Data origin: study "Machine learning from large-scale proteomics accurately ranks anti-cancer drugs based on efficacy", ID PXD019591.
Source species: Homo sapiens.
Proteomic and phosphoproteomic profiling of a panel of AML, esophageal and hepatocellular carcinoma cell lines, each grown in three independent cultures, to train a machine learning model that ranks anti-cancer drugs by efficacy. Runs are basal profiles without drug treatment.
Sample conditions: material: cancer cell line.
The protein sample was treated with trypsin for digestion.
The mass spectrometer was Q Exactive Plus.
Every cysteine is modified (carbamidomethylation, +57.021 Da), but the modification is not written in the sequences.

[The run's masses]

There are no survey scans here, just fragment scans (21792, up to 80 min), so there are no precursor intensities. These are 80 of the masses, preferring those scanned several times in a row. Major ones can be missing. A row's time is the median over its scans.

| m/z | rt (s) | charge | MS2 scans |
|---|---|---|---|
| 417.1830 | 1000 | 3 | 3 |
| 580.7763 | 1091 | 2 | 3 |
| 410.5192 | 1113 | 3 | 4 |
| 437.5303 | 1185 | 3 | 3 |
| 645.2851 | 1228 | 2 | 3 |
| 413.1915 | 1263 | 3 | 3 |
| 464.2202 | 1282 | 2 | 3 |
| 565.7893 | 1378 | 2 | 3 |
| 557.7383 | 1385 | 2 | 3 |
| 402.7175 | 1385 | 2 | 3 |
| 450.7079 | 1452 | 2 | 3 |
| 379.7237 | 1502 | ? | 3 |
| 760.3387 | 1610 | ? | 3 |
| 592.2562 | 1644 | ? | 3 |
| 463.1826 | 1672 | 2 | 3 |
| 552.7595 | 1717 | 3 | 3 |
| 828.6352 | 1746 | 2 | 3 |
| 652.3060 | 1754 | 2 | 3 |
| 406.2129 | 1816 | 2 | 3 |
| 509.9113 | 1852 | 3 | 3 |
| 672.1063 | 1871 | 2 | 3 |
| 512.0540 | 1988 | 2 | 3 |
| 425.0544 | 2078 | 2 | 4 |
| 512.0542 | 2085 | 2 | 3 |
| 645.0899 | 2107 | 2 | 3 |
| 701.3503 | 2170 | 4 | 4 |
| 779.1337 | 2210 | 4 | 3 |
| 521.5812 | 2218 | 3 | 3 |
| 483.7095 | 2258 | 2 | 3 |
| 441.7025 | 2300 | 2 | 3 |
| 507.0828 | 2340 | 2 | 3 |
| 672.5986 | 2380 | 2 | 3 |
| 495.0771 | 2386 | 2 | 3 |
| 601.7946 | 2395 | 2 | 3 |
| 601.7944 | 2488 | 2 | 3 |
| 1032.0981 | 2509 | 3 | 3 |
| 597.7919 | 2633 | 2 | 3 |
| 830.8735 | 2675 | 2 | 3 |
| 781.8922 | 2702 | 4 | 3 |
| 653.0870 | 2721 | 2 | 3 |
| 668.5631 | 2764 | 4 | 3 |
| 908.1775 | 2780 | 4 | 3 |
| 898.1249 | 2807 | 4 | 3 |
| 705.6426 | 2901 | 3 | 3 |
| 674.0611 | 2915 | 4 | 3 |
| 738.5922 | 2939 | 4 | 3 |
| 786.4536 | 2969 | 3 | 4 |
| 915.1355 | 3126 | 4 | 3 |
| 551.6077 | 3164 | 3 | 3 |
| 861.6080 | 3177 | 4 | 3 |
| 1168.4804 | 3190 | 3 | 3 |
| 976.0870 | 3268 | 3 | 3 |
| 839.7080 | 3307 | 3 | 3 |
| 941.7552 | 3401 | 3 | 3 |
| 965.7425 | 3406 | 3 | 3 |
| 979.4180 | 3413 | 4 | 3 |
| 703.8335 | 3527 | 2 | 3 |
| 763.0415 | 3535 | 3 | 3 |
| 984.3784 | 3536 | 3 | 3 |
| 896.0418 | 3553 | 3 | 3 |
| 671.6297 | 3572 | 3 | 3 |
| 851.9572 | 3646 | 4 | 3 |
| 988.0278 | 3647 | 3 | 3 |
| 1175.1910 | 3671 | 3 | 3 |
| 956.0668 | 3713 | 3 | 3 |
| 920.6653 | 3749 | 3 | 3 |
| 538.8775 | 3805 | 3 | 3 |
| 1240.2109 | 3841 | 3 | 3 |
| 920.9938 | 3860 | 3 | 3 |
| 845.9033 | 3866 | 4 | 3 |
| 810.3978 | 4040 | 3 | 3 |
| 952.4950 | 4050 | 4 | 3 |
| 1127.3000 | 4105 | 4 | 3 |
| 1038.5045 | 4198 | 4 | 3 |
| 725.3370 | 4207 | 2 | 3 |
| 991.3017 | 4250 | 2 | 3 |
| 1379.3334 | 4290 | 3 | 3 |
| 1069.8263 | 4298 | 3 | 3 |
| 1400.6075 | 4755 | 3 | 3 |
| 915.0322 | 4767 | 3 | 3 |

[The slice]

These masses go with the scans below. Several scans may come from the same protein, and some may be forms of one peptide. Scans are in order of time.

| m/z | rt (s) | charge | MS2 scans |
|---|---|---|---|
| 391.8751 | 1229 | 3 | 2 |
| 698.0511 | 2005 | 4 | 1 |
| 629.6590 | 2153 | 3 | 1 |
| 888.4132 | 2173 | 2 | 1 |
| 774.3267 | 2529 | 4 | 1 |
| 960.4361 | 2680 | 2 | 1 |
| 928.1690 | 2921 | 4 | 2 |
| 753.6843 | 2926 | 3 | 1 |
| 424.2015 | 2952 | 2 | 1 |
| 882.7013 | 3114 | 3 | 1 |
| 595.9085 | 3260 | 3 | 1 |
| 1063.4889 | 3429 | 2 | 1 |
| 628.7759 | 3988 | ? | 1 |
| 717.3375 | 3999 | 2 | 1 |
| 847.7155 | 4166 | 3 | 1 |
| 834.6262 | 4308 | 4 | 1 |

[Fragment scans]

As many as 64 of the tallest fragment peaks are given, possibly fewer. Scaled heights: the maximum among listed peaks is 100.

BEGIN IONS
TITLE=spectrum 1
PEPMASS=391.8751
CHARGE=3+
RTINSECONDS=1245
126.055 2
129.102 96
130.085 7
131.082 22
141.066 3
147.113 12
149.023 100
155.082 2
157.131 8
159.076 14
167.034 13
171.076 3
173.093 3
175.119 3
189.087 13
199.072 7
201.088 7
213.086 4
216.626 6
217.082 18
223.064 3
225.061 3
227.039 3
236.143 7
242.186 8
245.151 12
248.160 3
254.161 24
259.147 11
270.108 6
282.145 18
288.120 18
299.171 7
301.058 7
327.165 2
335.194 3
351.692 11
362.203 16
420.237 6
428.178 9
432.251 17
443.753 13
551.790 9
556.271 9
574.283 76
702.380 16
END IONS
Peaks accounted for: -
First choice: unknown

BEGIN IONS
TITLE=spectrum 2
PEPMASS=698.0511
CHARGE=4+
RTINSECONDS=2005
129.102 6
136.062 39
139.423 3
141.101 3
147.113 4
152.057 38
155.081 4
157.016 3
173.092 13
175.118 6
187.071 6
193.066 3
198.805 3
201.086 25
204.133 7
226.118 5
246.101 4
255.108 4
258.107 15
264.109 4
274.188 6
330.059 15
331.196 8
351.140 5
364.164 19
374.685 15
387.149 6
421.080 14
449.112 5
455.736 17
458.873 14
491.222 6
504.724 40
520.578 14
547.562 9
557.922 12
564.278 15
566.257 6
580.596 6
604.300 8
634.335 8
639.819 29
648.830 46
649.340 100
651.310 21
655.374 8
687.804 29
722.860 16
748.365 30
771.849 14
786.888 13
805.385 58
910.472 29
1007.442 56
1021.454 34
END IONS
Peaks accounted for:
805.385	y8
1021.454	y10
748.365	y7
687.804	b12-98(2+)
651.310	y6
364.164	y3
564.278	y5
374.685	y7(2+)
771.849	b14-98(2+)
547.562	b14(3+)
604.300	b11-98(2+)
204.133	y2
566.257	y11-18(2+)
129.102	y1-18
449.112	b4
351.140	b4-98
147.113	y1
264.109	b3-18
First choice: GSHS[Phospho]PQRPQLHS[Phospho]PAQSEGPSSLCGK (0.75); alternatively GS[Phospho]HSPQRPQLHS[Phospho]PAQSEGPSSLCGK (0.20)
The doubt is over which residue is modified.

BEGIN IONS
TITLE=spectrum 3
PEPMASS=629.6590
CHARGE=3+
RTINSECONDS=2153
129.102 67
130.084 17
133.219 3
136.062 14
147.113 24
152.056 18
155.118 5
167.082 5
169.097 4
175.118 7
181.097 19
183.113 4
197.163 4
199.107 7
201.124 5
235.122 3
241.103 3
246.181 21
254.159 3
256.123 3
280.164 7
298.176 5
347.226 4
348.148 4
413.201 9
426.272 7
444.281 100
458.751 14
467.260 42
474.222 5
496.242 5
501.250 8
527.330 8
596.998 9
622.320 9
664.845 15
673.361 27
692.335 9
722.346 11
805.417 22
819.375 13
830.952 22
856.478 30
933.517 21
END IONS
Peaks accounted for:
444.281	y4
129.102	y1-18
467.260	b8-98(2+)
856.478	y8
673.361	b12-98(2+)
147.113	y1
830.952	y15-98(2+)
933.517	b8-98
246.181	y2
181.097	int. PT-18
130.084	y1-17
722.346	b12(2+)
596.998	parent-98(3+)
413.201	int. PTVD
527.330	b4
426.272	y4-18
199.107	int. PT
280.164	int. PTV-18
201.124	int. TV
298.176	int. PTV
183.113	int. TV-18
347.226	y3
254.159	int. RP
First choice: KLERPPET[Phospho]PTVDPTVK (0.99)

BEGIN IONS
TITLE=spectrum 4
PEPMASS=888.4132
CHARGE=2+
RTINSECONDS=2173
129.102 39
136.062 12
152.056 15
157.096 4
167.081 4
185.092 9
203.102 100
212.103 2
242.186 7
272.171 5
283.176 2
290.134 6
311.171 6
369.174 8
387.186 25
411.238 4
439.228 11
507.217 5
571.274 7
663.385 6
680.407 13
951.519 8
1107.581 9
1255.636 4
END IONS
Peaks accounted for:
203.102	y2
129.102	int. GV-28
387.186	y4
680.407	b8
439.228	int. PGGVGA
185.092	y2-18
1107.581	b13-98
951.519	b11
369.174	y4-18
242.186	b2
571.274	y6
663.385	b8-17
311.171	int. PGGV
290.134	y3
157.096	int. GV
283.176	int. KPG
212.103	int. PGG
First choice: LKPGGVGAPSSSS[Phospho]PSPSPS (0.60); alternatively LKPGGVGAPSSS[Phospho]SPSPSPS (0.25)
The doubt is over which residue is modified.

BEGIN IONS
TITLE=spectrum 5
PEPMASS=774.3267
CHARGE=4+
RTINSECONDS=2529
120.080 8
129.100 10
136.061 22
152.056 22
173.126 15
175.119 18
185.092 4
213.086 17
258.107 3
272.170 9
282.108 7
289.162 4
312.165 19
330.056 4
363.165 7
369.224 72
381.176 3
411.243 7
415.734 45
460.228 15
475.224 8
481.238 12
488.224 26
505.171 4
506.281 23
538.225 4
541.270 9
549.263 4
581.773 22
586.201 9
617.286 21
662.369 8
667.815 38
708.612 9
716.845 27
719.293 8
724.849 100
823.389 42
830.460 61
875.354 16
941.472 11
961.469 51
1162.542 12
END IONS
Peaks accounted for:
369.224	y3
830.460	y8
415.734	y8(2+)
823.389	y16(2+)
667.815	y13(2+)
506.281	y4
581.773	y11(2+)
617.286	y12(2+)
175.119	y1
213.086	int. PD
1162.542	y11
272.170	y2
662.369	y6
185.092	int. SP
549.263	y16(3+)
538.225	b6-18
258.107	b3
First choice: AGEPNSPDAEEANS[Phospho]PDVTAGCDPAGVHPPR (0.45); alternatively AGEPNS[Phospho]PDAEEANSPDVTAGCDPAGVHPPR (0.45)
The doubt is over which residue is modified.

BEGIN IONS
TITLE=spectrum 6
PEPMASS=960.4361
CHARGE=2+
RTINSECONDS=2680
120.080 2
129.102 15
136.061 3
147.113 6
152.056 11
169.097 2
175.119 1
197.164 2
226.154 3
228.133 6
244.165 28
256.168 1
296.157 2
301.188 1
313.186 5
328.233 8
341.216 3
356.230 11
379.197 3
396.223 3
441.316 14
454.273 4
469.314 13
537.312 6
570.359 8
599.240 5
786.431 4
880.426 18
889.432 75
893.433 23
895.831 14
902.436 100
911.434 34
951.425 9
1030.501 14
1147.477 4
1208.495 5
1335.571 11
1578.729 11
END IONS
Peaks accounted for:
911.434	parent-98(2+)
244.165	y2
129.102	y1-18
1030.501	b10
441.316	a5
469.314	b5
1578.729	b16-98
356.230	b4
951.425	parent-18(2+)
328.233	a4
570.359	b6
147.113	y1
228.133	int. GGL
313.186	y3-98
599.240	y5
786.431	b8
226.154	y2-18
341.216	int. GGLL
120.080	Imm-F
169.097	b2-17
First choice: KGGLLTSEEDSGFSTS[Phospho]PK (0.95)

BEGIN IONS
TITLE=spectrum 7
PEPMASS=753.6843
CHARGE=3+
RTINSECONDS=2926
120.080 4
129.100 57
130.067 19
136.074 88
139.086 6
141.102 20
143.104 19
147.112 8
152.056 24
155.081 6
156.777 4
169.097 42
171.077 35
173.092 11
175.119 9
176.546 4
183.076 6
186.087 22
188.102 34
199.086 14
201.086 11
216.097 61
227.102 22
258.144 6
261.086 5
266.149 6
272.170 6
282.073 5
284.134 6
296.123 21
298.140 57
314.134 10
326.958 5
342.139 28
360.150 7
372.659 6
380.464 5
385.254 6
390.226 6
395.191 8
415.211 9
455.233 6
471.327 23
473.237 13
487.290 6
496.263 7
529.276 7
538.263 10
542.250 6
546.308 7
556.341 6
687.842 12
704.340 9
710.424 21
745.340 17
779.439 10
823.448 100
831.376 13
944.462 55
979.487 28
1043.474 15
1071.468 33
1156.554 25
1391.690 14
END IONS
Peaks accounted for:
823.448	y7
216.097	b2
298.140	int. PAE
188.102	a2
342.139	b4-18
296.123	int. PES-18
745.340	y13(2+)
1391.690	y13-98
473.237	b5
314.134	int. PES
415.211	y3
395.191	int. PAEP
147.112	y1
360.150	b4
258.144	int. SGL
First choice: NTSGLPAEPESVSS[Phospho]PPTLHMK (0.75); alternatively NTSGLPAEPESVS[Phospho]SPPTLHMK (0.15)
The doubt is over which residue is modified.

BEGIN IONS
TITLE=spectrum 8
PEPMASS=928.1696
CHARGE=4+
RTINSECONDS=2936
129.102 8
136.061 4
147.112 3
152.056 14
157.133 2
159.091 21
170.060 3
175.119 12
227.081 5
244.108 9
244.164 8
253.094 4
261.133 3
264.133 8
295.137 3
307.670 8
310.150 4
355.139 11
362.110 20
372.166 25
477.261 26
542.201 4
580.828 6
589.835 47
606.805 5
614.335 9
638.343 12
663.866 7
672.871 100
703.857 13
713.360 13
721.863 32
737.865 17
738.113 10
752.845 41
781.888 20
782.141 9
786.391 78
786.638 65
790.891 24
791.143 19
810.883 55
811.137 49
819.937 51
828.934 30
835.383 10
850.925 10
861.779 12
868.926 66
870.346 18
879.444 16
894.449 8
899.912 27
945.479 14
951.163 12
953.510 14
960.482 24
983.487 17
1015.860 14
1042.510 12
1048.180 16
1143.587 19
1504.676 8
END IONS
Peaks accounted for:
672.871	y12-98(2+)
868.926	y15-98(2+)
589.835	y10(2+)
721.863	y12(2+)
477.261	y8(2+)
372.166	b3
159.091	Imm-W
362.110	int. PPS[Phospho]
953.510	y8
175.119	y1
355.139	b3-17
835.383	y29(4+)
244.108	b2
614.335	y5
307.670	y5(2+)
580.828	y10-18(2+)
First choice: WGQPPS[Phospho]PTPVPRPPDADPNT[Phospho]PS[Phospho]PKPLEGRPER (0.50); alternatively WGQPPSPT[Phospho]PVPRPPDADPNT[Phospho]PS[Phospho]PKPLEGRPER (0.25); alternatively WGQPPS[Phospho]PT[Phospho]PVPRPPDADPNTPS[Phospho]PKPLEGRPER (0.05)
The doubt is over which residue is modified.

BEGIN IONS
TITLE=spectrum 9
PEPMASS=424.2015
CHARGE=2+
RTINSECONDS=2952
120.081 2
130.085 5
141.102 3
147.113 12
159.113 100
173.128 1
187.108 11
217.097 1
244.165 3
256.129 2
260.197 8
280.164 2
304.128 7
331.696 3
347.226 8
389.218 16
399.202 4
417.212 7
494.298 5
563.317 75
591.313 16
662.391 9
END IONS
Peaks accounted for:
159.113	a2
563.317	y5-98
147.113	y1
187.108	b2
662.391	y6-98
260.197	y2
347.226	y3
130.085	y1-17
494.298	y4
331.696	y6-98(2+)
256.129	b3-98
120.081	Imm-F
First choice: SVS[Phospho]FSLK (0.98)

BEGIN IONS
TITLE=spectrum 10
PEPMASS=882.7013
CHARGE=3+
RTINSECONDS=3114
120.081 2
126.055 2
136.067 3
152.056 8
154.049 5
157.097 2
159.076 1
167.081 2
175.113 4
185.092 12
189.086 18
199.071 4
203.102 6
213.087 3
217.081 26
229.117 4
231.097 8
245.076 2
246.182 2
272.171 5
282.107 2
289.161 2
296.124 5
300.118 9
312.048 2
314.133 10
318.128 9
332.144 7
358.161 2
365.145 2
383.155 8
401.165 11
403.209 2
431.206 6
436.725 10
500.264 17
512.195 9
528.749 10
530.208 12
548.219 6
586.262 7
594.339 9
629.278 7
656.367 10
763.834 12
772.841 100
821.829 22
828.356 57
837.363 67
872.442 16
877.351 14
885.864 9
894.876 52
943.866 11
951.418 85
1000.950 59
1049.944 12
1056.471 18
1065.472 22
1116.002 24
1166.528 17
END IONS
Peaks accounted for:
772.841	y13-98(2+)
951.418	y16-98(2+)
837.363	y14-98(2+)
1000.950	y17-98(2+)
894.876	y15-98(2+)
217.081	b2
1116.002	y19-98(2+)
1065.472	y18-98(2+)
821.829	y13(2+)
189.086	a2
1166.528	y20-98(2+)
500.264	y4
872.442	y7
877.351	y14-18(2+)
530.208	b5-18
185.092	int. TT-18
1049.944	y17(2+)
401.165	b4-18
943.866	y15(2+)
528.749	y9-98(2+)
314.133	int. ETT-18
436.725	y7(2+)
656.367	y5
300.118	b3-18
318.128	b3
231.097	int. ET
629.278	b6-18
586.262	y10-98(2+)
332.144	int. ETT
203.102	int. TT
548.219	b5
272.171	y2
199.071	b2-18
229.117	int. EV
213.087	int. ET-18
120.081	Imm-F
403.209	y3
245.076	int. DE
358.161	int. LDE
First choice: SETTEVLDEPFEDS[Phospho]DSERPMPR (0.98)

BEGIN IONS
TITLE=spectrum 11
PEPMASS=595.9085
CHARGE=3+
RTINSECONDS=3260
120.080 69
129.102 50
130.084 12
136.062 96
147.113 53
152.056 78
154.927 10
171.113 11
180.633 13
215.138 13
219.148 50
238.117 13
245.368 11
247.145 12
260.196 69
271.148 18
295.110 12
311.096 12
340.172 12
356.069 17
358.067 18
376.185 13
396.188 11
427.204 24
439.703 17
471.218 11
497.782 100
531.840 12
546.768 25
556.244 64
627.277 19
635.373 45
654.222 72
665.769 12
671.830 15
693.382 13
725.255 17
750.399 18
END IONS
Peaks accounted for:
654.222	b5
260.196	y2
120.080	Imm-F
556.244	b5-98
147.113	y1
129.102	y1-18
635.373	y5
427.204	b4-98
627.277	b6-98
750.399	y6
271.148	b2
725.255	b6
376.185	int. DFL
340.172	b3-98
First choice: RNS[Phospho]SEASS[Phospho]GDFLDLK (0.50); alternatively RNS[Phospho]SEAS[Phospho]SGDFLDLK (0.35); alternatively RNSS[Phospho]EASS[Phospho]GDFLDLK (0.10); alternatively RNSS[Phospho]EAS[Phospho]SGDFLDLK (0.05)
The doubt is over which residue is modified.

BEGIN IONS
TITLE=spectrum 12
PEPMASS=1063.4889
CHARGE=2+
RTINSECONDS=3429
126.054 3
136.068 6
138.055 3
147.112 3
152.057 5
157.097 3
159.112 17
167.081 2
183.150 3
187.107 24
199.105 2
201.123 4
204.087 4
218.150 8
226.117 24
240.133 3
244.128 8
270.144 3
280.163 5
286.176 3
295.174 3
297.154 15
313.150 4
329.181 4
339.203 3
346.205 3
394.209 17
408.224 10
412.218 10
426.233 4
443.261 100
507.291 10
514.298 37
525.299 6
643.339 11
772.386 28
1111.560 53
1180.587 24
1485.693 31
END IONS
Peaks accounted for:
443.261	y4
1111.560	y10
514.298	y5
1485.693	y14-98
772.386	y7
226.117	int. PQ
187.107	b2
1180.587	y11-98
159.112	a2
297.154	int. APQ
643.339	y6
412.218	b5-18
218.150	y2
244.128	int. VGS
525.299	b6-18
201.123	y2-17
329.181	y3-17
426.233	y4-17
346.205	y3
147.112	y1
157.097	int. VG
286.176	b3
First choice: SVVGSLSSMS[Phospho]PLEEEAPQAK (0.90); alternatively SVVGSLSS[Phospho]MSPLEEEAPQAK (0.05)
The doubt is over which residue is modified.

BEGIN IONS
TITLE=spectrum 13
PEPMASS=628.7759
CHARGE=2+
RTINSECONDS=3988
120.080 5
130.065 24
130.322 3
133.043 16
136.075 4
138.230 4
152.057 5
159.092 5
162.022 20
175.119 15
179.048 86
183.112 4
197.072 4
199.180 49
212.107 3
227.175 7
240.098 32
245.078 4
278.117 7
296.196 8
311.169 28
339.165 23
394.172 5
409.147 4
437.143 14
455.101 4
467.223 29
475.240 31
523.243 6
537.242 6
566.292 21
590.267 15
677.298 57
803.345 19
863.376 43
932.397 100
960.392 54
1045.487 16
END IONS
Peaks accounted for:
932.397	y7-98
677.298	y5
199.180	a2
863.376	y6
475.240	y3
1045.487	y8-98
175.119	y1
590.267	y4
296.196	b3-98
227.175	b2
523.243	y8-98(2+)
394.172	b3
159.092	Imm-W
First choice: LLS[Phospho]WSDNWR (0.99)

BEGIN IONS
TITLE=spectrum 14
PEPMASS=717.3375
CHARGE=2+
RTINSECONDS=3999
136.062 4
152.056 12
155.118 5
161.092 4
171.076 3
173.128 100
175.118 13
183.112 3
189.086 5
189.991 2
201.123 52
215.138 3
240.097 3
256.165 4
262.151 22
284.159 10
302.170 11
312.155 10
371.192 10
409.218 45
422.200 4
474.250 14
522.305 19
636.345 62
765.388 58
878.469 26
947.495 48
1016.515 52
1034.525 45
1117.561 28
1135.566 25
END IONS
Peaks accounted for:
173.128	a2
636.345	y5
765.388	y6
201.123	b2
947.495	y8-98
409.218	y3
1034.525	y9-98
878.469	y7
1135.566	y10-98
262.151	y2
522.305	y4
474.250	y8-98(2+)
175.118	y1
302.170	b3
284.159	b3-18
371.192	b4-18
189.086	int. TS
161.092	int. TS-28
215.138	int. LT
171.076	int. TS-18
183.112	b2-18
First choice: SLTSS[Phospho]LENIFSR (0.99)

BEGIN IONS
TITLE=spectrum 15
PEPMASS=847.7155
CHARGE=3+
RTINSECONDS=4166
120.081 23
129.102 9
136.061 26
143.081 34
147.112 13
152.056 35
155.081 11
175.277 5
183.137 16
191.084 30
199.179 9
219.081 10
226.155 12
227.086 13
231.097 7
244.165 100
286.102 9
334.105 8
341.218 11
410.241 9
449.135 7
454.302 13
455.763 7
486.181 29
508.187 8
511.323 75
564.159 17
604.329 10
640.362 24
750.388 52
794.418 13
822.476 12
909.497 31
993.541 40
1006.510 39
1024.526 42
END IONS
Peaks accounted for:
244.165	y2
511.323	y5
1024.526	y10-98
143.081	int. AA
909.497	y9-98
191.084	a2
640.362	y6
564.159	b5
147.112	y1
454.302	y4
822.476	y8-98
226.155	y2-18
155.081	int. GP
219.081	b2
129.102	y1-18
334.105	b3
231.097	int. TE
449.135	b4
First choice: SMDDDSGLTEAALLDSS[Phospho]LEGPLPK (0.75); alternatively SMDDDSGLTEAALLDS[Phospho]SLEGPLPK (0.20)
The doubt is over which residue is modified.

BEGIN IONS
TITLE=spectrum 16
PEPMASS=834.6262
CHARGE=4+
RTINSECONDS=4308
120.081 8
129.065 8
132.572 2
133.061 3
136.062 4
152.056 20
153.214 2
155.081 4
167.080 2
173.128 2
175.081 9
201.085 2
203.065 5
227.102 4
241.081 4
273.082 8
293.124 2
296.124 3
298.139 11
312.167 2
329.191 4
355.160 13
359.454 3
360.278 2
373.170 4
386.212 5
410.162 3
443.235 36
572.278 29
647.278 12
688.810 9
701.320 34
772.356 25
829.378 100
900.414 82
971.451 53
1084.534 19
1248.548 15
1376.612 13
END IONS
Peaks accounted for:
829.378	y9
900.414	y10
971.451	y11
443.235	y5
701.320	y7
572.278	y6
772.356	y8
1084.534	y12
1248.548	b11
1376.612	b12
355.160	b4-18
298.139	b3-18
688.810	b12(2+)
120.081	Imm-F
129.065	int. AG
386.212	y4
203.065	b2
155.081	int. GP
227.102	int. PE
373.170	b4
329.191	y3
201.085	int. AE
312.167	y3-17
First choice: DSLGDFIEHYAQLGPSS[Phospho]PEQLAAGAEEGGGPR (0.70); alternatively DSLGDFIEHYAQLGPS[Phospho]SPEQLAAGAEEGGGPR (0.20)
The doubt is over which residue is modified.

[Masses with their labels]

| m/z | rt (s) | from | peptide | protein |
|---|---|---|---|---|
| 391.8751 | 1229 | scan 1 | unknown | - |
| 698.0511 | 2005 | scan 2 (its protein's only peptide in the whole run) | GSHS[Phospho]PQRPQLHS[Phospho]PAQSEGPSSLCGK (site uncertain) | ZBTB48 (rests on one peptide) |
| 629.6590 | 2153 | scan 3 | KLERPPET[Phospho]PTVDPTVK | CHD4 |
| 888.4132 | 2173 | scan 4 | LKPGGVGAPSSSS[Phospho]PSPSPS (site uncertain) | SYMPK |
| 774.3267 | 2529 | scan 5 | AGEPNSPDAEEANS[Phospho]PDVTAGCDPAGVHPPR (site uncertain) | NSUN2 |
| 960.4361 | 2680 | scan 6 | KGGLLTSEEDSGFSTS[Phospho]PK | ZNF148 |
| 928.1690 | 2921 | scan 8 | WGQPPS[Phospho]PTPVPRPPDADPNT[Phospho]PS[Phospho]PKPLEGRPER (site uncertain) | CHD4 |
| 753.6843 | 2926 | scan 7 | NTSGLPAEPESVSS[Phospho]PPTLHMK (site uncertain) | MGA |
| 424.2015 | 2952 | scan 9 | SVS[Phospho]FSLK | ORC2 |
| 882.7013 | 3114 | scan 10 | SETTEVLDEPFEDS[Phospho]DSERPMPR | KAT6A |
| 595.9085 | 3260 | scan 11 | RNS[Phospho]SEASS[Phospho]GDFLDLK (site uncertain) | JPT1 |
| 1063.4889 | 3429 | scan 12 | SVVGSLSSMS[Phospho]PLEEEAPQAK (site uncertain) | SYMPK |
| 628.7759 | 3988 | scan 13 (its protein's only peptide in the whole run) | LLS[Phospho]WSDNWR | NT5C (rests on one peptide) |
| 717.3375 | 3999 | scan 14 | SLTSS[Phospho]LENIFSR | TBC1D4 |
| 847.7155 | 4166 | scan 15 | SMDDDSGLTEAALLDSS[Phospho]LEGPLPK (site uncertain) | SYMPK |
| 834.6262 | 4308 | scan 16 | DSLGDFIEHYAQLGPSS[Phospho]PEQLAAGAEEGGGPR (site uncertain) | PURB |

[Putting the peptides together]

- Scans 3 and 8: 2 peptides of Chromodomain-helicase-DNA-binding protein 4 (CHD4, Q14839). These scans cover residues 510-541 and 696-711 of its 1912 residues.
- Scans 4, 12 and 15: 3 peptides of Symplekin (SYMPK, Q92797). These scans cover residues 501-520, 1159-1177 and 1206-1229 of its 1274 residues.